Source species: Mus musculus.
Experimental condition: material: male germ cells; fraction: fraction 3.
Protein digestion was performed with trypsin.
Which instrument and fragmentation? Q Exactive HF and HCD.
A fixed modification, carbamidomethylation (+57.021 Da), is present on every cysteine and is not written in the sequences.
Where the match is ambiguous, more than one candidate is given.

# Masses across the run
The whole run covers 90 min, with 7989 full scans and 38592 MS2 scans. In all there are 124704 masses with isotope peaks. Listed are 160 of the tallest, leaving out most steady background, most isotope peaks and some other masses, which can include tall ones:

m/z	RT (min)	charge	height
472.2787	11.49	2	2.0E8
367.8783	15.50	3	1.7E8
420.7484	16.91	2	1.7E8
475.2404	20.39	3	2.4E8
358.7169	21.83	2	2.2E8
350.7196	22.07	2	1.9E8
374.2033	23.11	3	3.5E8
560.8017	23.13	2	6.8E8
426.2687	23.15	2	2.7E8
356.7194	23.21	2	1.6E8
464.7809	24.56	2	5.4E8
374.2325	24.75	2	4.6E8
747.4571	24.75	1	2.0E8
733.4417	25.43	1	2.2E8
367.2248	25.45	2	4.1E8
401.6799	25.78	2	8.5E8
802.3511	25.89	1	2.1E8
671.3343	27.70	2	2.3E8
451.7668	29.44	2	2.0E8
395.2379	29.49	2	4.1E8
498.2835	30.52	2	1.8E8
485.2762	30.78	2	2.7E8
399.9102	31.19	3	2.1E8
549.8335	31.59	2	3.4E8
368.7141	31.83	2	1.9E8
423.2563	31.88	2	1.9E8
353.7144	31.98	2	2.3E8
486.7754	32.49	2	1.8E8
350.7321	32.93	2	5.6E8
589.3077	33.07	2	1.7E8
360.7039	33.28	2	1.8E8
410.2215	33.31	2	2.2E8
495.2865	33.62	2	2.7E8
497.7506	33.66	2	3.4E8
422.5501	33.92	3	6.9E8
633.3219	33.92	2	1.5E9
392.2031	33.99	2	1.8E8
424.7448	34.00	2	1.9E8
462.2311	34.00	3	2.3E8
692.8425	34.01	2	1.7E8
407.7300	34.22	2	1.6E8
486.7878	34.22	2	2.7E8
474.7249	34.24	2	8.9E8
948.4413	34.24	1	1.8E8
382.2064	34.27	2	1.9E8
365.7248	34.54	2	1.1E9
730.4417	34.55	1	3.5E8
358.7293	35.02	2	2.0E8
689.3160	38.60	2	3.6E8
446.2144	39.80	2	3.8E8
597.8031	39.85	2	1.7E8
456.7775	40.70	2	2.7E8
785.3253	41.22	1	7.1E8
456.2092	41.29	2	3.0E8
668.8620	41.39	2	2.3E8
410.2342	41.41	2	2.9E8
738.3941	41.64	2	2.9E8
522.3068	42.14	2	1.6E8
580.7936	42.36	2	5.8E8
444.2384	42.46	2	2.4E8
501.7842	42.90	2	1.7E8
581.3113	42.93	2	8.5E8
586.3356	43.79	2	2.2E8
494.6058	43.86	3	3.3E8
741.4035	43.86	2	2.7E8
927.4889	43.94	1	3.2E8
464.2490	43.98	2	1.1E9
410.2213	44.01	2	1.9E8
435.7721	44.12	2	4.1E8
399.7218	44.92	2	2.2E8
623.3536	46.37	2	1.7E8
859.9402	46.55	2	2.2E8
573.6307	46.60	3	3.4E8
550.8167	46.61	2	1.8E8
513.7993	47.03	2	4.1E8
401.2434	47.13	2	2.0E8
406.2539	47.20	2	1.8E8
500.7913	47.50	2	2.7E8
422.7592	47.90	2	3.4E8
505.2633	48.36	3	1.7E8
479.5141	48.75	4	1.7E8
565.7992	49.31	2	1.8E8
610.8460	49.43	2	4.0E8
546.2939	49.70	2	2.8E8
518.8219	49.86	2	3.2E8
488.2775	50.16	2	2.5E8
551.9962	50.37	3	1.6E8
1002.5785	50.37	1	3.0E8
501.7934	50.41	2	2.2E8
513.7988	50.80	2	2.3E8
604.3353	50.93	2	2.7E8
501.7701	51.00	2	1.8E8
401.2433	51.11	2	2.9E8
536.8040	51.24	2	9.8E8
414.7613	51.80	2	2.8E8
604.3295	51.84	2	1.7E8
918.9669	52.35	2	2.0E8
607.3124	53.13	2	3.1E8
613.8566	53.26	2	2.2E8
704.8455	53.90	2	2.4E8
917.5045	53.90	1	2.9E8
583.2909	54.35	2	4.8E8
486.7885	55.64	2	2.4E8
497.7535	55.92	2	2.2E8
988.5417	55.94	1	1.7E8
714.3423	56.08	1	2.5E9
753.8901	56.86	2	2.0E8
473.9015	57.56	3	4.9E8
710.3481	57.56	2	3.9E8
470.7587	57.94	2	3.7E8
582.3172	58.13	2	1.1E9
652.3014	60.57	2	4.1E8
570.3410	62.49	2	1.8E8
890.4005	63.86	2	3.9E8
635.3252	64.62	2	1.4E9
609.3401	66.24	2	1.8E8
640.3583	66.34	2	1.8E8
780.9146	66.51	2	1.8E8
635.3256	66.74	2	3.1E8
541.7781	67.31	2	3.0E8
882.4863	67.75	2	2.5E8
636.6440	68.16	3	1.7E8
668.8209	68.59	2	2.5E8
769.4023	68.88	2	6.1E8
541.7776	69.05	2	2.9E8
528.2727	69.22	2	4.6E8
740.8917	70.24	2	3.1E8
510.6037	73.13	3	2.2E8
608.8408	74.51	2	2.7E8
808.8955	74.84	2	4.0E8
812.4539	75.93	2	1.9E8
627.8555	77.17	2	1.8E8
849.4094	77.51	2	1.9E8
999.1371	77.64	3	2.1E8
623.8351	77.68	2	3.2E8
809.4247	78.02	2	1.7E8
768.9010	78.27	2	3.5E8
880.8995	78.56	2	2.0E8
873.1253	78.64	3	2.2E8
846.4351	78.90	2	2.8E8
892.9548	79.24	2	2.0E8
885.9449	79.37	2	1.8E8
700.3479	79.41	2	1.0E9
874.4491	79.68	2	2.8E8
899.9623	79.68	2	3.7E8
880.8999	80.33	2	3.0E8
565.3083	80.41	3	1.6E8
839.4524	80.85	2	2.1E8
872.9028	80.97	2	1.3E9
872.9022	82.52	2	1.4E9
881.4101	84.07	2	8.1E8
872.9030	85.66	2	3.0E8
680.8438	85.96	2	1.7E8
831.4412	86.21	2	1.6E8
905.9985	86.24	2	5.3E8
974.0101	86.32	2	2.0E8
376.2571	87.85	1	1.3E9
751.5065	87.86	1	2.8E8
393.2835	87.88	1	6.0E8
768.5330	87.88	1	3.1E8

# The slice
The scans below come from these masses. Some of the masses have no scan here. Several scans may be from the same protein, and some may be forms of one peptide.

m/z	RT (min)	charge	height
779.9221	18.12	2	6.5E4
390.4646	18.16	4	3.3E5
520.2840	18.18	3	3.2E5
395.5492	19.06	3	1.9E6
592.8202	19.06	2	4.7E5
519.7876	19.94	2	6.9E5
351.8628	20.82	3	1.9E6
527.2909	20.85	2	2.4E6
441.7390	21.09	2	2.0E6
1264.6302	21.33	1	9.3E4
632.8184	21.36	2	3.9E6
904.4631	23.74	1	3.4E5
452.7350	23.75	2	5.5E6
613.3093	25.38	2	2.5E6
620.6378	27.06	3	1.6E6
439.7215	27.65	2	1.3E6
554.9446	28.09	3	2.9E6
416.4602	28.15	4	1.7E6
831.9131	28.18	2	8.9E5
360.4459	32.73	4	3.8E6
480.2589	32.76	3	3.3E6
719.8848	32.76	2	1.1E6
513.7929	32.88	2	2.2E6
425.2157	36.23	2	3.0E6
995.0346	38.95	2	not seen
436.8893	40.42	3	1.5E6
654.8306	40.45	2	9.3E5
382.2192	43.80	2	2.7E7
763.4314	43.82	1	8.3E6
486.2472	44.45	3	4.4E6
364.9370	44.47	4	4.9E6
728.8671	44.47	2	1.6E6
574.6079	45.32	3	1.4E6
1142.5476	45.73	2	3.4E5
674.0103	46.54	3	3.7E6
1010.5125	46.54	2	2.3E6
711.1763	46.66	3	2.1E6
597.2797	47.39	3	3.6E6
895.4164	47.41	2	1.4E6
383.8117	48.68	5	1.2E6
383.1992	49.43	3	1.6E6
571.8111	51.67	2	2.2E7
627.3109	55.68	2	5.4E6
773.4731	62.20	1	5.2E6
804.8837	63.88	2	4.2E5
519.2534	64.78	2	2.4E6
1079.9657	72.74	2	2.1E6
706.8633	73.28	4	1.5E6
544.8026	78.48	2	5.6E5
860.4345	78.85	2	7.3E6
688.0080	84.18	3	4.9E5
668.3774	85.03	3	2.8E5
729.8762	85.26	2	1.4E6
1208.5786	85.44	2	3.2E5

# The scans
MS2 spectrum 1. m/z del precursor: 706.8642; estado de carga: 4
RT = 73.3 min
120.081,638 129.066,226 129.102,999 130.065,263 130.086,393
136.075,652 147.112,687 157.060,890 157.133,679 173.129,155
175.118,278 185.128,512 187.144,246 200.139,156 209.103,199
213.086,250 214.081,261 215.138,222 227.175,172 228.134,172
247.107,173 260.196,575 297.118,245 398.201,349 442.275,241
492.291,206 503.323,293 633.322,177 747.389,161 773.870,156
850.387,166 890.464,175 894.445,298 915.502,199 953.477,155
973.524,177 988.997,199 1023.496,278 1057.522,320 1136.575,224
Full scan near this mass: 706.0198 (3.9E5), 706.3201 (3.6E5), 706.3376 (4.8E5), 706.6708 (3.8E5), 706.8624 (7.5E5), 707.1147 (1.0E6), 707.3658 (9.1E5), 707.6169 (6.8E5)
Labelled peaks: none
Peptide: unassigned

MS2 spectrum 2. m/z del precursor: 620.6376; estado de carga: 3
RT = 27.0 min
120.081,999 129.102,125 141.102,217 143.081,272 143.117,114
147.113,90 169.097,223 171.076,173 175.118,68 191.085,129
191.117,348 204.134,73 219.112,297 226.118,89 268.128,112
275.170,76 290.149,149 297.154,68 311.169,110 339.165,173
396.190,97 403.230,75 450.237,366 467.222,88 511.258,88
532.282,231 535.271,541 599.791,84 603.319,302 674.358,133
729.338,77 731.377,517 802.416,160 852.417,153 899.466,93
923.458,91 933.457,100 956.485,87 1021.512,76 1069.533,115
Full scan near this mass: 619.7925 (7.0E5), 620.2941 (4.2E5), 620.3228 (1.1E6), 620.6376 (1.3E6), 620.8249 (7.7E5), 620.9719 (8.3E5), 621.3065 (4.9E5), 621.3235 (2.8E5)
Labelled peaks: 147.11 [y1 +K], 204.13 [y2 +G], 275.17 [y3 +A], 933.46 [y9], 599.79 [y11(2+) +HQ], 219.11 [b2 +FA], 290.15 [b3 +A], 403.23 [b4 +L], 729.34 [b13(2+)], 129.10 [y1-H2O], 191.12 [a2], 120.08 [immonium F]
Peptide: FAALMQHQATDKDQAGK, confident
Source protein: Lariat debranching enzyme (Dbr1, Q923B1)

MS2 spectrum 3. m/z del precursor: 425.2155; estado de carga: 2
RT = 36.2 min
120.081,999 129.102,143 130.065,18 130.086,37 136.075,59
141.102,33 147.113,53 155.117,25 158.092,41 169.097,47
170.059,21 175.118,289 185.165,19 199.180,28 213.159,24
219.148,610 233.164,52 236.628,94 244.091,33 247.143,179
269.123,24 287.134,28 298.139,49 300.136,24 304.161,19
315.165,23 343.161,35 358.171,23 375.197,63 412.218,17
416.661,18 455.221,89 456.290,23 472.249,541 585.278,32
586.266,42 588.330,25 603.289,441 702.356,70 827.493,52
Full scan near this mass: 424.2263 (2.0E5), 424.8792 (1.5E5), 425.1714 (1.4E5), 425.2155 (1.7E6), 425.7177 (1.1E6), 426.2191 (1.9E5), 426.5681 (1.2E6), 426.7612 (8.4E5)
Labelled peaks: 175.12 [y1 +R], 304.16 [y2 +E], 375.20 [y3 +A], 472.25 [y4 +P], 236.63 [y4(2+)], 603.29 [y5 +M], 702.36 [y6 +V], 247.14 [b2 +FV], 158.09 [y1-NH3], 287.13 [y2-NH3], 358.17 [y3-NH3], 455.22 [y4-NH3], 585.28 [y5-H2O], 586.27 [y5-NH3], 219.15 [a2], 141.10 [int(PA-CO)], 169.10 [int(PA)], 298.14 [int(PAE)], 300.14 [int(MPA)], 120.08 [immonium F]
Peptide: FVMPAER, confident
Source protein: Bifunctional peptidase and (3S)-lysyl hydroxylase Jmjd7 (Jmjd7, P0C872)

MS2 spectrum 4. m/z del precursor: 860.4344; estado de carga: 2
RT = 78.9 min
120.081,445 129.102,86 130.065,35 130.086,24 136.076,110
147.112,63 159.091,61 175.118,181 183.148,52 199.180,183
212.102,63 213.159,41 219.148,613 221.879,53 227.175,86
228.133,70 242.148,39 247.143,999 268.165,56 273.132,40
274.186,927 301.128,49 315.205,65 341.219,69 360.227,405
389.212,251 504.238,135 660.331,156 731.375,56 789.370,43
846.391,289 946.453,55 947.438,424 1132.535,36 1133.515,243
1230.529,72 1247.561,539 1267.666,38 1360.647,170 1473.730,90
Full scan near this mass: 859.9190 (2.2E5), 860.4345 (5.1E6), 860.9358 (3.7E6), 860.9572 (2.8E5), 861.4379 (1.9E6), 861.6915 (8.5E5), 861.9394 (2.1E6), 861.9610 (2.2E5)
Labelled peaks: 175.12 [y1 +R], 274.19 [y2 +V], 389.21 [y3 +D], 504.24 [y4 +N(deam)], 660.33 [y6 +GV], 789.37 [y7 +E], 846.39 [y8 +G], 947.44 [y9 +T], 1133.52 [y10 +W], 1247.56 [y11 +N], 1360.65 [y12 +I], 1473.73 [y13 +L], 247.14 [b2 +FV], 360.23 [b3 +L], 1230.53 [y11-NH3], 219.15 [a2], 199.18 [int(LI-CO)], 213.16 [int(VL)], 227.18 [int(LI)], 228.13 [int(IN)], 273.13 [int(NW-CO)], 301.13 [int(NW)], 341.22 [int(LIN)], 120.08 [immonium F], 159.09 [immonium W]
Peptide: FVLINWTGEGVN(deam)DVR, confident
Source protein: Drebrin-like protein (Dbnl, Q62418)

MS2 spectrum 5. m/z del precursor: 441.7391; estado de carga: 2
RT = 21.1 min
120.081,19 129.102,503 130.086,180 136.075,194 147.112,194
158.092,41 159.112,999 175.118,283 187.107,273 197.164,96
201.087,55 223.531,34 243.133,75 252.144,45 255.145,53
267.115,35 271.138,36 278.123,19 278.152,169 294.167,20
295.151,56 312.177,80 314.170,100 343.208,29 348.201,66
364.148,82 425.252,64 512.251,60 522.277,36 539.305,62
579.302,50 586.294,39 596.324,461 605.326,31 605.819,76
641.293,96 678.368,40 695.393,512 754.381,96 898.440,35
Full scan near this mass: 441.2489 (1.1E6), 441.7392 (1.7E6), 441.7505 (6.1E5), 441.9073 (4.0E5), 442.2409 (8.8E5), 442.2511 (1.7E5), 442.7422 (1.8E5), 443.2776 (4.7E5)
Labelled peaks: 147.11 [y1 +K], 278.15 [y2 +M], 512.25 [y4 +AY], 641.29 [y5 +E], 754.38 [y6 +I], 605.33 [b5], 129.10 [y1-H2O], 130.09 [y1-NH3], 136.08 [immonium Y]
Peptide: KIEAYMK, confident
Source protein: Inositol-tetrakisphosphate 1-kinase (Itpk1, Q8BYN3)

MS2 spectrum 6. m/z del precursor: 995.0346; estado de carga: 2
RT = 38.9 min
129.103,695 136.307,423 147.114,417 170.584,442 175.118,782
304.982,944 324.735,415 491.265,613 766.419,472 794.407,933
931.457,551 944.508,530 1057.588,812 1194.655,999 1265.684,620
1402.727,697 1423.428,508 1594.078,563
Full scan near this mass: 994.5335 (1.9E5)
Labelled peaks: 175.12 [y1 +R], 944.51 [y8], 1057.59 [y9 +L], 1194.66 [y10 +H], 1265.68 [y11 +A], 1402.73 [y12 +H], 794.41 [b7], 931.46 [b8 +H]
Peptide: KLQSEHAHLEATINQLR via the M+1 peak, probable
Source protein: Early endosome antigen 1 (Eea1, Q8BL66)

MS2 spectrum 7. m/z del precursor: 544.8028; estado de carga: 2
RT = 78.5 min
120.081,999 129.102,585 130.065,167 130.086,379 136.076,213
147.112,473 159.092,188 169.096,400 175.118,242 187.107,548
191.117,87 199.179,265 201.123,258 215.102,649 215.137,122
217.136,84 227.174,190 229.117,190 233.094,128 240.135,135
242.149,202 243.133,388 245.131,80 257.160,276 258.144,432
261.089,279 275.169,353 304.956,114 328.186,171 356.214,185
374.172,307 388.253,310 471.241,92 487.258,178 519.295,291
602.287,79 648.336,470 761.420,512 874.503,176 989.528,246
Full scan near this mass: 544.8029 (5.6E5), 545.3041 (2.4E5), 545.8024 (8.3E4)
Labelled peaks: 147.11 [y1 +K], 275.17 [y2 +Q], 388.25 [y3 +L], 519.30 [y4 +M], 648.34 [y5 +E], 761.42 [y6 +L], 874.50 [y7 +I], 989.53 [y8 +D], 215.10 [b2 +VD], 328.19 [b3 +I], 129.10 [y1-H2O], 130.09 [y1-NH3], 257.16 [y2-H2O], 258.14 [y2-NH3], 187.11 [a2], 199.18 [int(IL-CO)], 201.12 [int(DI-CO)], 215.14 [int(LE-CO)], 217.14 [int(ML-CO)], 227.17 [int(IL)], 229.12 [int(DI)], 233.09 [int(EM-CO)], 242.15 [int(LQ)], 243.13 [int(LE)], 245.13 [int(ML)], 261.09 [int(EM)], 356.21 [int(ILE)], 374.17 [int(LEM)], 471.24 [int(DILE)], 487.26 [int(ILEM)]
Peptide: VDILEMLQK, confident
Source protein: Eukaryotic translation initiation factor 4E transporter (Eif4enif1, Q9EST3)

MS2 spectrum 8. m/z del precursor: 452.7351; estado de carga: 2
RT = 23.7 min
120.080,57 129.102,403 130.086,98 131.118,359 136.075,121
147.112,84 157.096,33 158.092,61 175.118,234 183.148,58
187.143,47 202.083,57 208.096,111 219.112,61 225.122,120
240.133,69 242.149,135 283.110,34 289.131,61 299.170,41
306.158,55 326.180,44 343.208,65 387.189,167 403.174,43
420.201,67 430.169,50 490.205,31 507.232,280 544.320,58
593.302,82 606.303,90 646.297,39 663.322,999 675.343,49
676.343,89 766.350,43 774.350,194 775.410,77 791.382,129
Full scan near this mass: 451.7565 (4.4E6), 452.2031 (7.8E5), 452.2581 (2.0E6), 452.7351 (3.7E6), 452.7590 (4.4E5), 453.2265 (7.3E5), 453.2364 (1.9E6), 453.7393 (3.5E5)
Labelled peaks: 175.12 [y1 +R], 306.16 [y2 +M], 420.20 [y3 +N], 507.23 [y4 +S], 606.30 [y5 +V], 663.32 [y6 +G], 791.38 [y7 +Q], 242.15 [b2 +LQ], 299.17 [b3 +G], 158.09 [y1-NH3], 289.13 [y2-NH3], 403.17 [y3-NH3], 490.21 [y4-NH3], 646.30 [y6-NH3], 774.35 [y7-NH3], 387.19 [y7-H2O(2+)], 225.12 [b2-NH3], 129.10 [int(GV-CO)], 157.10 [int(GV)], 202.08 [int(SN)]
Peptide: LQGVSNMR, confident
Source protein: Rapamycin-insensitive companion of mTOR (Rictor, Q6QI06)

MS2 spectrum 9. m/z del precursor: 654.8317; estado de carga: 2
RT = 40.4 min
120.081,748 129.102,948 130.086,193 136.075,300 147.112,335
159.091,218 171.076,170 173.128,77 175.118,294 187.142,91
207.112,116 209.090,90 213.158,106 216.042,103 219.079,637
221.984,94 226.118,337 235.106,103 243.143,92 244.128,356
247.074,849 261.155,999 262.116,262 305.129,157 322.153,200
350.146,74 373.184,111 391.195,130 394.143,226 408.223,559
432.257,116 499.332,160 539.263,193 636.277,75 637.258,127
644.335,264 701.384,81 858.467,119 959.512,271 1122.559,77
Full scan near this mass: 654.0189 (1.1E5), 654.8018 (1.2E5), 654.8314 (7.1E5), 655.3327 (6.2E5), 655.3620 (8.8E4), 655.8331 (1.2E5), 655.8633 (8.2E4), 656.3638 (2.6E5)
Labelled peaks: 175.12 [y1 +R], 432.26 [y3 +KE], 644.34 [y5 +PD], 858.47 [y7 +TL], 959.51 [y8 +T], 350.15 [b2 +WY], 322.15 [a2], 136.08 [immonium Y], 159.09 [immonium W]
Peptide: WYTTLPDKER, confident
Source protein: AP-1 complex subunit sigma-3 (Ap1s3, Q7TN05)

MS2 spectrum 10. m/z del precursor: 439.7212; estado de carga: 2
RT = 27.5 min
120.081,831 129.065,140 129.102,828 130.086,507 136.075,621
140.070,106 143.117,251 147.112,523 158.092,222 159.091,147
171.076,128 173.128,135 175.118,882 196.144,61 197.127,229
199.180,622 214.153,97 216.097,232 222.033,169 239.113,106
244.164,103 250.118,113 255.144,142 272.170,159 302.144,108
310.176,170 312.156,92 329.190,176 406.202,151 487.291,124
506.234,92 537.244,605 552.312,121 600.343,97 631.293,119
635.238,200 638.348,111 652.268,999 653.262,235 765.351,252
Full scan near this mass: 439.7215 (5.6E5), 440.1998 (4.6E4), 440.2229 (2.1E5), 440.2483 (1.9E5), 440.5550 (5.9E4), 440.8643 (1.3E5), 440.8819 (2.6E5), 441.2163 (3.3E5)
Labelled peaks: 175.12 [y1 +R], 406.20 [y4 +SSG], 537.24 [y5 +M], 652.27 [y6 +D], 765.35 [y7 +L], 158.09 [y1-NH3], 302.14 [y3-NH3], 635.24 [y6-NH3], 199.18 [a2]
Peptide: LLDMSSGR, confident
Source protein: BLOC-2 complex member HPS6 (Hps6, Q8BLY7)

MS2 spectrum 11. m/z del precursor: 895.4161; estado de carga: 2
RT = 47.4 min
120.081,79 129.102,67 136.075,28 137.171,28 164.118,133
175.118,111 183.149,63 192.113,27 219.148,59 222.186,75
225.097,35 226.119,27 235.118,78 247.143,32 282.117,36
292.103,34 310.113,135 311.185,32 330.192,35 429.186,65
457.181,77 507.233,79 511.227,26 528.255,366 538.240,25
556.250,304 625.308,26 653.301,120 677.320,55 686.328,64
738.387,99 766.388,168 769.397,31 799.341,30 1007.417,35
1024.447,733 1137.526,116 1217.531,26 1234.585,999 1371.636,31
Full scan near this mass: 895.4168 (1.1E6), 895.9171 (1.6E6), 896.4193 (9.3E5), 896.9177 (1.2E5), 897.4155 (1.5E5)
Labelled peaks: 175.12 [y1 +R], 507.23 [y4 +MNS], 799.34 [y6 +YE], 1024.45 [y8 +PQ], 1137.53 [y9 +I], 1234.59 [y10 +P], 1371.64 [y11 +H], 686.33 [y11(2+)], 247.14 [b2 +VF], 556.25 [b5 +GDH], 653.30 [b6 +P], 766.39 [b7 +I], 1007.42 [y8-NH3], 677.32 [y11-H2O(2+)], 538.24 [b5-H2O], 219.15 [a2], 528.26 [a5], 625.31 [a6], 738.39 [a7], 226.12 [int(PQ)], 235.12 [int(HP)], 310.11 [int(GDH)], 457.18 [int(FGDH)], 120.08 [immonium F], 136.08 [immonium Y]
Peptide: VFGDHPIPQYEMNSR, confident
Source protein: HAUS augmin-like complex subunit 1 (Haus1, Q8BHX1)

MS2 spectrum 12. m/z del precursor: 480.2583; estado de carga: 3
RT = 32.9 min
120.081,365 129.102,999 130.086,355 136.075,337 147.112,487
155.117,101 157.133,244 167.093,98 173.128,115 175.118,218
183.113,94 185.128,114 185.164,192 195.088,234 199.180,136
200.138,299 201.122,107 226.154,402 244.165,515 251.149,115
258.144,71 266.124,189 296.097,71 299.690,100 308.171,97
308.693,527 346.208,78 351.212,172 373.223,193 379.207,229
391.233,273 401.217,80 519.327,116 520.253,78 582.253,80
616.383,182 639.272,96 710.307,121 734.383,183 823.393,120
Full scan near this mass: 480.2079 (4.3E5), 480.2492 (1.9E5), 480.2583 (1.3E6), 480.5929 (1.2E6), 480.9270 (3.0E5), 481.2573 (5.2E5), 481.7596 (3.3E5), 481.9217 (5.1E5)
Labelled peaks: 147.11 [y1 +K], 244.17 [y2 +P], 391.23 [y3 +F], 519.33 [y4 +K], 616.38 [y5 +P], 308.69 [y5(2+)], 185.13 [b2 +LA], 379.21 [b4 +GH], 823.39 [b8], 129.10 [y1-H2O], 130.09 [y1-NH3], 226.15 [y2-H2O], 373.22 [y3-H2O], 157.13 [a2], 351.21 [a4], 167.09 [int(GH-CO)], 173.13 [int(LS-CO)], 183.11 [int(LS-H2O)], 195.09 [int(GH)], 201.12 [int(LS)], 251.15 [int(HL)], 266.12 [int(AGH)], 308.17 [int(GHL)], 120.08 [immonium F]
Peptide: LAGHLSEDPKFPK, confident
Source protein: Sulfhydryl oxidase 2 (Qsox2, Q3TMX7)

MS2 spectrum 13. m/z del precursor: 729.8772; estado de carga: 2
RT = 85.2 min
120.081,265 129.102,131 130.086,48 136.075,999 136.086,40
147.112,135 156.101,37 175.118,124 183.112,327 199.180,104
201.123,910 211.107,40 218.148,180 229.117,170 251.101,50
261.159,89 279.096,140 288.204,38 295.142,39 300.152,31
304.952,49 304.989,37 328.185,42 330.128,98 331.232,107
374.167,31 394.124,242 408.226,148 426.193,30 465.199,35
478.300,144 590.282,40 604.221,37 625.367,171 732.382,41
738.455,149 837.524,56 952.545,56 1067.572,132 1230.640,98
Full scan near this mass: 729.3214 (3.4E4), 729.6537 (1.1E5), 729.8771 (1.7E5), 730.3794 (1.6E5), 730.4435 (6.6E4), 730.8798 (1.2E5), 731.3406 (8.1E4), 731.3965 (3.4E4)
Labelled peaks: 147.11 [y1 +K], 218.15 [y2 +A], 331.23 [y3 +L], 478.30 [y4 +F], 625.37 [y5 +F], 738.46 [y6 +L], 837.52 [y7 +V], 952.55 [y8 +D], 1067.57 [y9 +D], 1230.64 [y10 +Y], 229.12 [b2 +EV], 129.10 [y1-H2O], 130.09 [y1-NH3], 211.11 [b2-H2O], 374.17 [b3-H2O], 604.22 [b5-H2O], 201.12 [a2], 251.10 [int(YD-CO)], 261.16 [int(LF)], 279.10 [int(YD)], 295.14 [int(FF)], 328.19 [int(DVL)], 330.13 [int(DDV)], 394.12 [int(YDD)], 408.23 [int(LFF)], 120.08 [immonium F], 136.08 [immonium Y]
Peptide: EVYDDVLFFLAK, confident
Source protein: Pre-mRNA-processing factor 40 homolog B (Prpf40b, Q80W14)

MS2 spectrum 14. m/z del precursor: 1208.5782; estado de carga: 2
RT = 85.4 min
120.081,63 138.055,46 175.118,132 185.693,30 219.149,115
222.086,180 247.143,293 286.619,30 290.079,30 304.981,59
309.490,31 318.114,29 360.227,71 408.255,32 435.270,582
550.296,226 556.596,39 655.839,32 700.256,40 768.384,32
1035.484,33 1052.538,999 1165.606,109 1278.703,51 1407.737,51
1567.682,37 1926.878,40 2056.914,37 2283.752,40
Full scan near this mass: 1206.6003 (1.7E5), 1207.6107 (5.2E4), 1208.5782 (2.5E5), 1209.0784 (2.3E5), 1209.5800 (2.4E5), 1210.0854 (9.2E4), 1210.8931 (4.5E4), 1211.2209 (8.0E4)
Labelled peaks: 175.12 [y1 +R], 435.27 [y3 +FI], 550.30 [y4 +N(deam)], 1052.54 [y8], 1278.70 [y10 +LI], 1407.74 [y11 +E], 2056.91 [y16], 247.14 [b2 +VF], 360.23 [b3 +I], 219.15 [a2], 290.08 [int(CE)], 120.08 [immonium F]
Peptide: VFIMDNCEELIPEYLN(deam)FIR, confident
Source protein: Heat shock protein HSP 90-alpha (Hsp90aa1, P07901)

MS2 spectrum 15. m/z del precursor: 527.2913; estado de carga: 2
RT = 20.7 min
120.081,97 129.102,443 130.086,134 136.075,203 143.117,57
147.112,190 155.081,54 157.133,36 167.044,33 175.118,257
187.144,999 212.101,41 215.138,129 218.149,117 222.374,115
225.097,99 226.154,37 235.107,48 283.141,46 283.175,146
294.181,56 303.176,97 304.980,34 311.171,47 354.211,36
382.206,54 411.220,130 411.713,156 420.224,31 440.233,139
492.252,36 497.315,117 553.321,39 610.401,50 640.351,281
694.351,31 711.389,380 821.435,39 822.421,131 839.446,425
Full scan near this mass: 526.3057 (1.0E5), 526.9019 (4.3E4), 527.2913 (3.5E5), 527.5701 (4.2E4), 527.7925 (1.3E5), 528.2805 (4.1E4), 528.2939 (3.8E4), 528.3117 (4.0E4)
Labelled peaks: 175.12 [y1 +R], 303.18 [y2 +Q], 440.23 [y3 +H], 553.32 [y4 +L], 640.35 [y5 +S], 711.39 [y6 +A], 839.45 [y7 +Q], 420.22 [y7(2+)], 215.14 [b2 +TL], 694.35 [y6-NH3], 821.44 [y7-H2O], 822.42 [y7-NH3], 411.22 [y7-H2O(2+)], 411.71 [y7-NH3(2+)], 187.14 [a2]
Peptide: TLQASLHQR, confident
Source protein: Early endosome antigen 1 (Eea1, Q8BL66)

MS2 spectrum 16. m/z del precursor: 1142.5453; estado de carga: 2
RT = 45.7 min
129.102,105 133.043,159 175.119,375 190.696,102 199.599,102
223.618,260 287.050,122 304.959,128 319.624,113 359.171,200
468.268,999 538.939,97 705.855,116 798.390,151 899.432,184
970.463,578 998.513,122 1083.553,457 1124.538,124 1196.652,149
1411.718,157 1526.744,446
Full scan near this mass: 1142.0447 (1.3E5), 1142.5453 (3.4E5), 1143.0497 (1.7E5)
Labelled peaks: 175.12 [y1 +R], 468.27 [y4 +GHV], 798.39 [y8], 899.43 [y9 +T], 970.46 [y10 +A], 1083.55 [y11 +L], 1196.65 [y12 +L], 1411.72 [y14 +NT], 1526.74 [y15 +D], 359.17 [b3 +VVC], 133.04 [immonium C(cam)]
Peptide: VVCFNHDNTLLATGGTDGHVR via the M+1 peak, confident
Source protein: Guanine nucleotide-exchange factor SEC12 (Preb, Q9WUQ2)

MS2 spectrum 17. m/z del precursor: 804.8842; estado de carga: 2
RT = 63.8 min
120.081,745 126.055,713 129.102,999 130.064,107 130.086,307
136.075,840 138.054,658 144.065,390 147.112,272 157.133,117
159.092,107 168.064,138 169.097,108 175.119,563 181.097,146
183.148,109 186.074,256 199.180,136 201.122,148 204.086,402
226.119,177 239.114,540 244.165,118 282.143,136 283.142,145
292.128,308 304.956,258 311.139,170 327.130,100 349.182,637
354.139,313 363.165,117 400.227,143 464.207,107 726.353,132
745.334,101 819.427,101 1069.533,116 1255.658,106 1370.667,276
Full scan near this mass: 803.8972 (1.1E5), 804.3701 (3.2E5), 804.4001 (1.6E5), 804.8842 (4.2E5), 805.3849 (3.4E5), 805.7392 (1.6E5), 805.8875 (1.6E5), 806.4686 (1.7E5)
Labelled peaks: 175.12 [y1 +R], 349.18 [y3 +SS], 464.21 [y4 +N(deam)], 1069.53 [y9], 1255.66 [y11 +SV], 1370.67 [y12 +D], 239.11 [b2 +TH], 354.14 [b3 +D], 120.08 [immonium F]
Peptide: THDSVTILMFN(deam)SSR, likely
Source protein: Uridine diphosphate glucose pyrophosphatase NUDT14 (Nudt14, Q9D142), if the peptide is right

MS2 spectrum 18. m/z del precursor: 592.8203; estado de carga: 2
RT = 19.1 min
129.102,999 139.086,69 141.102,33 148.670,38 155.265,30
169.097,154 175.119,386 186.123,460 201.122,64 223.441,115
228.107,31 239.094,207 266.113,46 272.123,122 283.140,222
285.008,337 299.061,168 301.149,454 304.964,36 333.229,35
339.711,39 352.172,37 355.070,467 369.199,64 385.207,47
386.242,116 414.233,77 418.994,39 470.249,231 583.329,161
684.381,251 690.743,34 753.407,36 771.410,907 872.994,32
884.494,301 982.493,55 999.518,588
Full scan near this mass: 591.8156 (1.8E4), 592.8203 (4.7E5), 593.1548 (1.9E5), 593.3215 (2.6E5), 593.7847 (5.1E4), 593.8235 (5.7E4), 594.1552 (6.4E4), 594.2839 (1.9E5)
Labelled peaks: 175.12 [y1 +R], 369.20 [y3 +GH], 470.25 [y4 +T], 583.33 [y5 +I], 684.38 [y6 +T], 771.41 [y7 +S], 884.49 [y8 +I], 999.52 [y9 +D], 186.12 [b2 +GK], 301.15 [b3 +D], 414.23 [b4 +I], 352.17 [y3-NH3], 982.49 [y9-NH3], 169.10 [b2-NH3], 283.14 [b3-H2O], 386.24 [a4], 201.12 [int(IS)]
Peptide: GKDISTITGHR, confident
Source protein: Remodeling and spacing factor 1 (Rsf1, E9PWW9)

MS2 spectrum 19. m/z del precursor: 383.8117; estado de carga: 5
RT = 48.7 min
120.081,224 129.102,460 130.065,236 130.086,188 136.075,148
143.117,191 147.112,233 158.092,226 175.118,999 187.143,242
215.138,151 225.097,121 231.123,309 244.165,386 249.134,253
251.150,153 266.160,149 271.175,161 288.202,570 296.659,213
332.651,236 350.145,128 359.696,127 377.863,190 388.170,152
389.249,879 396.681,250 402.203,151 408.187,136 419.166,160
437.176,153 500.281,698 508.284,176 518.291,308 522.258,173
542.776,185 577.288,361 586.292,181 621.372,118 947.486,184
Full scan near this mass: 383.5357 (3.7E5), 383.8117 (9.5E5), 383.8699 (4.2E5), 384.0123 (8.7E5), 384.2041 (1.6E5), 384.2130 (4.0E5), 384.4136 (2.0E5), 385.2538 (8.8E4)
Labelled peaks: 175.12 [y1 +R], 288.20 [y2 +L], 389.25 [y3 +T], 518.29 [y4 +E], 266.16 [b2 +KH], 508.28 [b4 +LE], 621.37 [b5 +I], 947.49 [b8 +NPD], 542.78 [b9(2+) +H], 586.29 [b10(2+) +S], 158.09 [y1-NH3], 271.18 [y2-NH3], 500.28 [y4-H2O], 249.13 [b2-NH3], 359.70 [b6-NH3(2+)], 577.29 [b10-H2O(2+)], 187.14 [int(TL-CO)], 215.14 [int(TL)], 225.10 [int(HS)], 251.15 [int(HL)], 350.15 [int(PDH)], 437.18 [int(PDHS)]
Peptide: KHLEINPDHSIIETLR, confident
Source protein: Heat shock protein HSP 90-alpha (Hsp90aa1, P07901)

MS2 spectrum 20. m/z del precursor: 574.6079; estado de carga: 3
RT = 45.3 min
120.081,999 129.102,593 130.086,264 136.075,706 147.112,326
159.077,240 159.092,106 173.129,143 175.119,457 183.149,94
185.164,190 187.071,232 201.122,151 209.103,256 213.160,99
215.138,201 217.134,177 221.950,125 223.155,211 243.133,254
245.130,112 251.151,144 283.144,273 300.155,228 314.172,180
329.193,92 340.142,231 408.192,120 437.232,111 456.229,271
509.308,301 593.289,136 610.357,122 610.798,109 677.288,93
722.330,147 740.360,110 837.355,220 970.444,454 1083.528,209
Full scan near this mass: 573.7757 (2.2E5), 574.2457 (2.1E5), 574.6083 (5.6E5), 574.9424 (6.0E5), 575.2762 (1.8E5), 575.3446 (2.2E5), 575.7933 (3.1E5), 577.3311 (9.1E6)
Labelled peaks: 175.12 [y1 +R], 456.23 [y4 +SGH], 593.29 [y5 +H], 740.36 [y6 +F], 970.44 [y8 +TE], 1083.53 [y9 +I], 610.80 [y10(2+) +H], 187.07 [b2 +DA], 300.16 [b3 +I], 159.08 [a2], 340.14 [int(MAH)], 120.08 [immonium F]
Peptide: DAIMAHITEFHSGHR, confident
Source protein: E3 SUMO-protein ligase ZNF451 (Znf451, Q8C0P7)

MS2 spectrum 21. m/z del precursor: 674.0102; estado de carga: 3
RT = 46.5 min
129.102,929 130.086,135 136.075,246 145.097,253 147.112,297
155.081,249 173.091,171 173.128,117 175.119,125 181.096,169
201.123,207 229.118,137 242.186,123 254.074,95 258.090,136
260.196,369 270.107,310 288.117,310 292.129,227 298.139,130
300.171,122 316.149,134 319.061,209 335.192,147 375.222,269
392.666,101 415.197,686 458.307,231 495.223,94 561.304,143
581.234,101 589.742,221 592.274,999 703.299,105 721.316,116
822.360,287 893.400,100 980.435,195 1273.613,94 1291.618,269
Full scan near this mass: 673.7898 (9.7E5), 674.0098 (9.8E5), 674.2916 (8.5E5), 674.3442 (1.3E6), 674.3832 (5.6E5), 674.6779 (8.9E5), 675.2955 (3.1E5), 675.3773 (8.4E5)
Labelled peaks: 147.11 [y1 +K], 335.19 [y3 +ST], 495.22 [y4 +C], 592.27 [y5 +P], 721.32 [y6 +E], 822.36 [y7 +T], 893.40 [y8 +A], 980.44 [y9 +S], 1291.62 [y12 +PTL], 173.09 [b2 +AT], 288.12 [b3 +D], 129.10 [y1-H2O], 130.09 [y1-NH3], 703.30 [y6-H2O], 1273.61 [y12-H2O], 155.08 [b2-H2O], 270.11 [b3-H2O], 145.10 [a2], 173.13 [int(LS-CO)], 201.12 [int(LS)], 229.12 [int(DL)], 242.19 [int(LK)], 258.09 [int(PC)], 298.14 [int(DLS-H2O)], 316.15 [int(DLS)]
Peptide: ATDLSLKPTLSATEPCSTK, confident
Source protein: Remodeling and spacing factor 1 (Rsf1, E9PWW9)

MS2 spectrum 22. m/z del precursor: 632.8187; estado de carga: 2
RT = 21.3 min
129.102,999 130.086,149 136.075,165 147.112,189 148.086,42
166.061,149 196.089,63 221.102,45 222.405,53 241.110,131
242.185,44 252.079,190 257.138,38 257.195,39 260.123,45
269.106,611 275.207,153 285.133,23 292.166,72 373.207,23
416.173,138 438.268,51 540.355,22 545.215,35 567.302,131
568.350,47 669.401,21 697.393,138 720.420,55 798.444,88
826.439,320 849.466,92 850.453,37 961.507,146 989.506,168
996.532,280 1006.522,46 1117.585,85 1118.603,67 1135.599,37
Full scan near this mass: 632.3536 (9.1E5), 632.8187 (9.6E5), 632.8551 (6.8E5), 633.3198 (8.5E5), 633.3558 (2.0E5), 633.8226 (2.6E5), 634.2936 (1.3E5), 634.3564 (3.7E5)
Labelled peaks: 147.11 [y1 +K], 275.21 [y2 +K], 720.42 [y7], 849.47 [y8 +E], 996.53 [y9 +F], 567.30 [y10(2+) +H], 269.11 [b2 +MH], 416.17 [b3 +F], 545.22 [b4 +E], 129.10 [y1-H2O], 130.09 [y1-NH3], 257.20 [y2-H2O], 241.11 [a2]
Peptide: MHFESGSTLKK, confident
Source protein: Ubiquitin carboxyl-terminal hydrolase isozyme L3 (Uchl3, Q9JKB1)
Likely also present: RIQGIEEYKK/2 at m/z 632.35, with 438.27 [y3], 697.39 [b6], 826.44 [b7], 989.51 [b8]

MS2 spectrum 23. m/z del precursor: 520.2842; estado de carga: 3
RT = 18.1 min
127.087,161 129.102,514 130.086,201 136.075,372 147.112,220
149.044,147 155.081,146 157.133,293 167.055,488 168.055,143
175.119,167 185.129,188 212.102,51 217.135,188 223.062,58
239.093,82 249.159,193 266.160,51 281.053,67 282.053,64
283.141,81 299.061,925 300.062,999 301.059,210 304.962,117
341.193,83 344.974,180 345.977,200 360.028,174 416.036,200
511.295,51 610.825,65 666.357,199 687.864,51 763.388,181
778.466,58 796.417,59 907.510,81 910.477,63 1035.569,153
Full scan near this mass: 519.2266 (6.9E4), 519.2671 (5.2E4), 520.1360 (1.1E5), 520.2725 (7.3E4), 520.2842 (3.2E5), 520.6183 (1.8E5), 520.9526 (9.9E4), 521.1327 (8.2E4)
Labelled peaks: 147.11 [y1 +K], 778.47 [y7], 907.51 [y8 +E], 1035.57 [y9 +Q], 610.83 [y11(2+) +GQ], 687.86 [y13(2+) +GP], 185.13 [b2 +LA], 129.10 [y1-H2O], 130.09 [y1-NH3], 266.16 [y2-H2O], 157.13 [a2]
Peptide: LAGPGQQEVARPAHK, probable
Source protein: Isoform 2 of Unconventional myosin-IXa (Myo9a, Q8C170-2) (or a close relative)

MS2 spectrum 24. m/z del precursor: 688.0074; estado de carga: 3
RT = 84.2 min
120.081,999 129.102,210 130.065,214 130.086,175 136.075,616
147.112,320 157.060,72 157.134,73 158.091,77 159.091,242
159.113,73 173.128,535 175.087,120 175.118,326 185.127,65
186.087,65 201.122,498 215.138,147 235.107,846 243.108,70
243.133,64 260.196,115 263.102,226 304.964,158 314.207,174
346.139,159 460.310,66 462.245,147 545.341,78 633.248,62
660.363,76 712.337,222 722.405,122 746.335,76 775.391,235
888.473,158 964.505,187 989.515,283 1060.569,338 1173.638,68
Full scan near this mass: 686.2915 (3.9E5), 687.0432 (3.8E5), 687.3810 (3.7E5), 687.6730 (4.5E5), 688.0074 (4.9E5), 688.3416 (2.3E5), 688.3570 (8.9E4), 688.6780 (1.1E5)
Labelled peaks: 147.11 [y1 +K], 260.20 [y2 +I], 460.31 [y4 +SL], 722.41 [y6 +DF], 964.51 [y8 +NQ], 263.10 [b2 +DF], 129.10 [y1-H2O], 130.09 [y1-NH3], 346.14 [b3-H2O], 633.25 [b6-H2O], 746.34 [b7-H2O], 235.11 [a2], 314.21 [int(SLI)], 120.08 [immonium F]
Peptide: DFTEGTLFSVNQDFSLIK via the M+1 peak, probable
Source protein: Cullin-5 (Cul5, Q9D5V5)

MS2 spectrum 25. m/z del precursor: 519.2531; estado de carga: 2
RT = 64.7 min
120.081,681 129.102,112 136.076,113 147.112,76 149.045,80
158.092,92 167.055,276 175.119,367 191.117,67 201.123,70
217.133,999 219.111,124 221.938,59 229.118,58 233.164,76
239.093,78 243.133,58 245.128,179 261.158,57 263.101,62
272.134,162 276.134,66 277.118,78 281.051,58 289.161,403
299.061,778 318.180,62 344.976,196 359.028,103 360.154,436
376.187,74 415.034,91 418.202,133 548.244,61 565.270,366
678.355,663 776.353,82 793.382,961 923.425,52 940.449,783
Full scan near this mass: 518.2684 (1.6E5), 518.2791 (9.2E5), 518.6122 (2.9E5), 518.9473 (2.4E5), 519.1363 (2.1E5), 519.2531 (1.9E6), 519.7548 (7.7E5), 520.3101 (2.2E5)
Labelled peaks: 175.12 [y1 +R], 289.16 [y2 +N], 418.20 [y3 +E], 565.27 [y4 +F], 678.36 [y5 +L], 793.38 [y6 +D], 940.45 [y7 +F], 245.13 [b2 +PF], 360.15 [b3 +D], 158.09 [y1-NH3], 272.13 [y2-NH3], 548.24 [y4-NH3], 776.35 [y6-NH3], 923.43 [y7-NH3], 217.13 [a2], 201.12 [int(DL-CO)], 229.12 [int(DL)], 233.16 [int(LF-CO)], 261.16 [int(LF)], 263.10 [int(FD)], 277.12 [int(FE)], 376.19 [int(FDL)], 120.08 [immonium F]
Peptide: PFDLFENR, confident
Source protein: Heat shock protein HSP 90-alpha (Hsp90aa1, P07901)

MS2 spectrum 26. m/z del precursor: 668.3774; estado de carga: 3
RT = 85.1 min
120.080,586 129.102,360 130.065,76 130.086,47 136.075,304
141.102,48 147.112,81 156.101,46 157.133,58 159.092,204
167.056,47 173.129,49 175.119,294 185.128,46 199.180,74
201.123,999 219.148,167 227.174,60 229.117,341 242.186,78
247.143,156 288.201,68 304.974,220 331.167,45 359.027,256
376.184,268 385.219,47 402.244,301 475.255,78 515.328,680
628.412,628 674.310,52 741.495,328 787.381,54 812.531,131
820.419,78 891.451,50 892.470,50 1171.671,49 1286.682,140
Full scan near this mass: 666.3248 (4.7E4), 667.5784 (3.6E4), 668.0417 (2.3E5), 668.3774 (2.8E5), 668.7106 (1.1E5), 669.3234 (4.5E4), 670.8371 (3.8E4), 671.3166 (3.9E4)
Labelled peaks: 175.12 [y1 +R], 288.20 [y2 +L], 402.24 [y3 +N], 515.33 [y4 +I], 628.41 [y5 +L], 741.50 [y6 +L], 812.53 [y7 +A], 1171.67 [y10 +TEE], 1286.68 [y11 +D], 229.12 [b2 +DI], 376.18 [b3 +F], 475.26 [b4 +V], 385.22 [y3-NH3], 201.12 [a2], 157.13 [int(AL-CO)], 185.13 [int(AL)], 199.18 [int(LL-CO)], 219.15 [int(FV-CO)], 227.17 [int(LL)], 242.19 [int(LK)], 247.14 [int(FV)], 120.08 [immonium F]
Peptide: DIFVLKDTEEALLINLR via the M+1 peak, confident
Source protein: Rapamycin-insensitive companion of mTOR (Rictor, Q6QI06)

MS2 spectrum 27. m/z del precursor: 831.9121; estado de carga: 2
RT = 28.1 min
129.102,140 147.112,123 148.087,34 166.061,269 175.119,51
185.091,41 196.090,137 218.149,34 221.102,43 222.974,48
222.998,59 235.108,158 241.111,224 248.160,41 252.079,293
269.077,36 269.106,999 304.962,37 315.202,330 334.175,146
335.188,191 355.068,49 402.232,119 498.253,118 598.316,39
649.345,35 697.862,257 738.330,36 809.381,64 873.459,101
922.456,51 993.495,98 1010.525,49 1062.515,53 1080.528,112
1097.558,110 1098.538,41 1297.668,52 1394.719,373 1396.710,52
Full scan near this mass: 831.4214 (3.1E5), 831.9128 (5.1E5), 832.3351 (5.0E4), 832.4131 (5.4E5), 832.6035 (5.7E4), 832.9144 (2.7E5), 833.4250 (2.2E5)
Labelled peaks: 147.11 [y1 +K], 218.15 [y2 +A], 315.20 [y3 +P], 402.23 [y4 +S], 873.46 [y9], 1010.53 [y10 +H], 1097.56 [y11 +S], 1297.67 [y13 +SL], 649.35 [y13(2+)], 1394.72 [y14 +P], 697.86 [y14(2+)], 269.11 [b2 +MH], 129.10 [y1-H2O], 993.50 [y10-NH3], 1080.53 [y11-NH3], 241.11 [a2], 185.09 [int(PS)]
Peptide: MHPSLSHSEALASPAK, confident
Source protein: Rapamycin-insensitive companion of mTOR (Rictor, Q6QI06)

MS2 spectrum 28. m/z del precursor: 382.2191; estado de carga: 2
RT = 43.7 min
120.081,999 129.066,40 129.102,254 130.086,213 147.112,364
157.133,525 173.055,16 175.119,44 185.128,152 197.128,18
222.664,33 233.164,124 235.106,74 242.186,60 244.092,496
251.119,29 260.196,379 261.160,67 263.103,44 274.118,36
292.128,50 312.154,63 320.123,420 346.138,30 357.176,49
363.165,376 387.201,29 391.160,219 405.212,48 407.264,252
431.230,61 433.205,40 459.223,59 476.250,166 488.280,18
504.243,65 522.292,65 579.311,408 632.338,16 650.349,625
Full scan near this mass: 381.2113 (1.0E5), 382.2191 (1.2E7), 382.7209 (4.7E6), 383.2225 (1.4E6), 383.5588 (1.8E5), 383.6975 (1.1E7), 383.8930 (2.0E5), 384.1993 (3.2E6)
Labelled peaks: 147.11 [y1 +K], 260.20 [y2 +L], 407.26 [y3 +F], 522.29 [y4 +D], 579.31 [y5 +G], 650.35 [y6 +A], 185.13 [b2 +LA], 357.18 [b4 +GD], 504.24 [b5 +F], 129.10 [y1-H2O], 130.09 [y1-NH3], 242.19 [y2-H2O], 632.34 [y6-H2O], 157.13 [a2], 476.25 [a5], 129.07 [int(AG)], 173.06 [int(GD)], 233.16 [int(FL-CO)], 235.11 [int(DF-CO)], 244.09 [int(AGD)], 261.16 [int(FL)], 263.10 [int(DF)], 320.12 [int(GDF)], 391.16 [int(AGDF)], 433.21 [int(GDFL)], 120.08 [immonium F]
Peptide: LAGDFLK, confident
Source protein: ATP-dependent RNA helicase DDX4 (Ddx4, Q61496)

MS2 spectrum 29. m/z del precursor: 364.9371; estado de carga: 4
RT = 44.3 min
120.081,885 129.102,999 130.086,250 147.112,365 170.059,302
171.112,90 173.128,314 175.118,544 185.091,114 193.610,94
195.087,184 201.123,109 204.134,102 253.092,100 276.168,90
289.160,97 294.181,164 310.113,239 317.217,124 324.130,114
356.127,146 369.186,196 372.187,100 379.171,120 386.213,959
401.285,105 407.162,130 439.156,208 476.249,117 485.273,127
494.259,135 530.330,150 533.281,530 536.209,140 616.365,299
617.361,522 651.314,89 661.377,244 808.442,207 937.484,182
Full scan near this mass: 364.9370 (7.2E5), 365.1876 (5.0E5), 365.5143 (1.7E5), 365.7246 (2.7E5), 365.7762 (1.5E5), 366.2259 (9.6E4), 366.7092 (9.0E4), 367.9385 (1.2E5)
Labelled peaks: 175.12 [y1 +R], 289.16 [y2 +N], 386.21 [y3 +P], 193.61 [y3(2+)], 533.28 [y4 +F], 661.38 [y5 +K], 808.44 [y6 +F], 937.48 [y7 +E], 369.19 [y3-NH3], 310.11 [int(DGH)], 324.13 [int(GHE)], 407.16 [int(PDGH)], 439.16 [int(DGHE)], 536.21 [int(PDGHE)], 120.08 [immonium F]
Peptide: LPDGHEFKFPNR, confident
Source protein: Galectin-1 (Lgals1, P16045)

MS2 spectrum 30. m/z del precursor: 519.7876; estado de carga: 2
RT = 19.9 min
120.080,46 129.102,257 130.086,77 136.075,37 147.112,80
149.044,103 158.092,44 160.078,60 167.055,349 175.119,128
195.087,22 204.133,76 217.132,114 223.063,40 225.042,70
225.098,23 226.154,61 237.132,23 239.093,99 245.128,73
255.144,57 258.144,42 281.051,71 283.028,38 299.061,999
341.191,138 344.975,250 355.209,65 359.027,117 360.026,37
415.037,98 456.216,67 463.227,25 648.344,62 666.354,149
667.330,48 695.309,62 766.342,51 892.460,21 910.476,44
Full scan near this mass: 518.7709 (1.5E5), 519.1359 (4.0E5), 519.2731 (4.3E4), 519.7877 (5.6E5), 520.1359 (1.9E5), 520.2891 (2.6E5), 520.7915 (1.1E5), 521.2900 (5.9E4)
Labelled peaks: 147.11 [y1 +K], 204.13 [y2 +G], 341.19 [y3 +H], 456.22 [y4 +N(deam)], 666.35 [y6 +PI], 910.48 [y8 +PF], 226.15 [b2 +KP], 892.46 [b8], 129.10 [y1-H2O], 130.09 [y1-NH3], 355.21 [b3-H2O], 120.08 [immonium F]
Peptide: KPFPIN(deam)HGK, confident
Source protein: Ubiquitin carboxyl-terminal hydrolase isozyme L3 (Uchl3, Q9JKB1) (or a close relative)

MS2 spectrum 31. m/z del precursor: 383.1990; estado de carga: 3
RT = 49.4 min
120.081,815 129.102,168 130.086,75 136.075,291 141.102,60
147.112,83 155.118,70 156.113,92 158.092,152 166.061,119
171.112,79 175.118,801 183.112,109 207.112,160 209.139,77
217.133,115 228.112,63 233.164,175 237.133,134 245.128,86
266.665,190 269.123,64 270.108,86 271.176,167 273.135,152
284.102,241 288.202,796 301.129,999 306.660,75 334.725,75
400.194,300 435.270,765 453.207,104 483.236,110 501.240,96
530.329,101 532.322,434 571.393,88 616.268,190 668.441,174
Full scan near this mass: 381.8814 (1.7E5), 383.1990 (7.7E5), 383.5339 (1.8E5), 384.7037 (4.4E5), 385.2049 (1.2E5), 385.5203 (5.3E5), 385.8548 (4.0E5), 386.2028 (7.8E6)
Labelled peaks: 175.12 [y1 +R], 288.20 [y2 +I], 435.27 [y3 +F], 532.32 [y4 +P], 266.67 [y4(2+)], 301.13 [b2 +YH], 400.19 [b3 +V], 501.24 [b4 +T], 616.27 [b5 +D], 158.09 [y1-NH3], 271.18 [y2-NH3], 483.24 [b4-H2O], 273.14 [a2], 209.14 [int(HV-CO)], 217.13 [int(PF-CO)], 237.13 [int(HV)], 245.13 [int(PF)], 453.21 [int(HVTD)], 120.08 [immonium F], 136.08 [immonium Y]
Peptide: YHVTDPFIR, confident
Source protein: WD and tetratricopeptide repeats protein 1 (Wdtc1, Q80ZK9)

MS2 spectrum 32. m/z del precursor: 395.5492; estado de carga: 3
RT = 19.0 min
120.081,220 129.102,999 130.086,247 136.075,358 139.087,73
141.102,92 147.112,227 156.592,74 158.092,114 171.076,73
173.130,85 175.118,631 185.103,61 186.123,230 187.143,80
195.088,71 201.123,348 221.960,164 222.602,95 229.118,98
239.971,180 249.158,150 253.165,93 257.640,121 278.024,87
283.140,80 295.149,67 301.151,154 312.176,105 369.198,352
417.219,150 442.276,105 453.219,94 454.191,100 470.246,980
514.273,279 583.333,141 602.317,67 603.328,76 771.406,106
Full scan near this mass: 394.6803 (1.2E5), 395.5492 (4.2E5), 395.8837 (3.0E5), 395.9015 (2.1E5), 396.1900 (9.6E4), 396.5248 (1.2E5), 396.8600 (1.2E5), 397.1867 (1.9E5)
The same neutral mass as scan 18, in a different charge state and at about the same time. The peaks in common include scan 18's b2, b3, y1, y3, y4, y5 and y7.
Labelled peaks: 175.12 [y1 +R], 312.18 [y2 +H], 156.59 [y2(2+)], 369.20 [y3 +G], 185.10 [y3(2+)], 470.25 [y4 +T], 583.33 [y5 +I], 771.41 [y7 +ST], 186.12 [b2 +GK], 301.15 [b3 +D], 602.32 [b6 +IST], 158.09 [y1-NH3], 295.15 [y2-NH3], 453.22 [y4-NH3], 283.14 [b3-H2O], 173.13 [int(IS-CO)], 195.09 [int(GH)], 201.12 [int(IS)], 229.12 [int(DI)]
Peptide: GKDISTITGHR, confident
Source protein: Remodeling and spacing factor 1 (Rsf1, E9PWW9)

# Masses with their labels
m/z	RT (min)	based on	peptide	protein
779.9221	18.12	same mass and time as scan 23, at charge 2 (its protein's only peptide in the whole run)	LAGPGQQEVARPAHK	Myo9a (or a close relative) (rests on one peptide)
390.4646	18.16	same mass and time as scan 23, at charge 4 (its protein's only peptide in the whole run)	LAGPGQQEVARPAHK	Myo9a (or a close relative) (rests on one peptide)
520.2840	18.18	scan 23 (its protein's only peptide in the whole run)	LAGPGQQEVARPAHK	Myo9a (or a close relative) (rests on one peptide)
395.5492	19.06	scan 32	GKDISTITGHR	Rsf1
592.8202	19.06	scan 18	GKDISTITGHR	Rsf1
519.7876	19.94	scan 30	KPFPIN(deam)HGK	Uchl3 (or a close relative)
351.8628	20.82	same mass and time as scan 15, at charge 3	TLQASLHQR	Eea1
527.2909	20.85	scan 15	TLQASLHQR	Eea1
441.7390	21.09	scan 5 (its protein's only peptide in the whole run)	KIEAYMK	Itpk1 (rests on one peptide)
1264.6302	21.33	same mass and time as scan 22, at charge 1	MHFESGSTLKK	Uchl3
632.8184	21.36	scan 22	MHFESGSTLKK	Uchl3
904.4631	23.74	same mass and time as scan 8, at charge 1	LQGVSNMR	Rictor
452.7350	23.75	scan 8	LQGVSNMR	Rictor
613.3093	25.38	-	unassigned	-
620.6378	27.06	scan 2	FAALMQHQATDKDQAGK	Dbr1
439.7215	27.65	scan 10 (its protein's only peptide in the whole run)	LLDMSSGR	Hps6 (rests on one peptide)
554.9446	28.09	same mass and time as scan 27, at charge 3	MHPSLSHSEALASPAK	Rictor
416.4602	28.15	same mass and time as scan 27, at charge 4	MHPSLSHSEALASPAK	Rictor
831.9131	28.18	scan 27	MHPSLSHSEALASPAK	Rictor
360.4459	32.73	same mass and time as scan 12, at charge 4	LAGHLSEDPKFPK	Qsox2
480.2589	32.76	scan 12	LAGHLSEDPKFPK	Qsox2
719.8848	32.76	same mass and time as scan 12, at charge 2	LAGHLSEDPKFPK	Qsox2
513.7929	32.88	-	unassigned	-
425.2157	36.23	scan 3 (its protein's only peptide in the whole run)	FVMPAER	Jmjd7 (rests on one peptide)
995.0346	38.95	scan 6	KLQSEHAHLEATINQLR via the M+1 peak	Eea1
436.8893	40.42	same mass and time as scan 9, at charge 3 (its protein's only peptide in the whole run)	WYTTLPDKER	Ap1s3 (rests on one peptide)
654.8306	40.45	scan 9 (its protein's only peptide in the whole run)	WYTTLPDKER	Ap1s3 (rests on one peptide)
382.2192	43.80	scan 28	LAGDFLK	Ddx4
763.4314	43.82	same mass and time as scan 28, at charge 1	LAGDFLK	Ddx4
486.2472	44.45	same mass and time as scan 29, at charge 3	LPDGHEFKFPNR	Lgals1
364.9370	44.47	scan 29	LPDGHEFKFPNR	Lgals1
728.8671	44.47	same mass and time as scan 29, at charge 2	LPDGHEFKFPNR	Lgals1
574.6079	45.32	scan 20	DAIMAHITEFHSGHR	Znf451
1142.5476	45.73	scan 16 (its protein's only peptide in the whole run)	VVCFNHDNTLLATGGTDGHVR via the M+1 peak	Preb (rests on one peptide)
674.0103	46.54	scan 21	ATDLSLKPTLSATEPCSTK	Rsf1
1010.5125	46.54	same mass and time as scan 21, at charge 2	ATDLSLKPTLSATEPCSTK	Rsf1
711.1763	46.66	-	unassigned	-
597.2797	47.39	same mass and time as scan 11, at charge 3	VFGDHPIPQYEMNSR	Haus1
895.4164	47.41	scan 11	VFGDHPIPQYEMNSR	Haus1
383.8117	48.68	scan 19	KHLEINPDHSIIETLR	Hsp90aa1
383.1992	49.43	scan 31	YHVTDPFIR	Wdtc1
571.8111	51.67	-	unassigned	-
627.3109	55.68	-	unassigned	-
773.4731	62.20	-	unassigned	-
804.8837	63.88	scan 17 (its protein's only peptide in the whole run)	THDSVTILMFN(deam)SSR (uncertain)	Nudt14, if the peptide is right (rests on one peptide)
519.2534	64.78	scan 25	PFDLFENR	Hsp90aa1
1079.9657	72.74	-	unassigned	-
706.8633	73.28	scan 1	unassigned	-
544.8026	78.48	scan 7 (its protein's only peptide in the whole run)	VDILEMLQK	Eif4enif1 (rests on one peptide)
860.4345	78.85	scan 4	FVLINWTGEGVN(deam)DVR	Dbnl
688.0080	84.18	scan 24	DFTEGTLFSVNQDFSLIK via the M+1 peak	Cul5
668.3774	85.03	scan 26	DIFVLKDTEEALLINLR via the M+1 peak	Rictor
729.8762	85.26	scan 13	EVYDDVLFFLAK	Prpf40b
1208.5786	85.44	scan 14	VFIMDNCEELIPEYLN(deam)FIR	Hsp90aa1

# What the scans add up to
- Scans 6 and 15: 2 peptides of Early endosome antigen 1 (Eea1, Q8BL66). These scans cover residues 257-273 and 334-342 of its 1411 residues.
- Scans 8, 26 and 27: 3 peptides of Rapamycin-insensitive companion of mTOR (Rictor, Q6QI06). These scans cover residues 48-55, 517-533 and 1340-1355 of its 1708 residues.
- Scans 14, 19 and 25: 3 peptides of Heat shock protein HSP 90-alpha (Hsp90aa1, P07901). These scans cover residues 349-356, 369-387 and 633-648 of its 733 residues.
- Scans 18, 21 and 32: 2 peptides of Remodeling and spacing factor 1 (Rsf1, E9PWW9). These scans cover residues 551-569 and 1052-1062 of its 1441 residues.
- Scans 22 and 30: 2 peptides of Ubiquitin carboxyl-terminal hydrolase isozyme L3 (Uchl3, Q9JKB1). These scans cover residues 111-121 and 187-195 of its 230 residues. 1 of the peptides could also come from a close relative.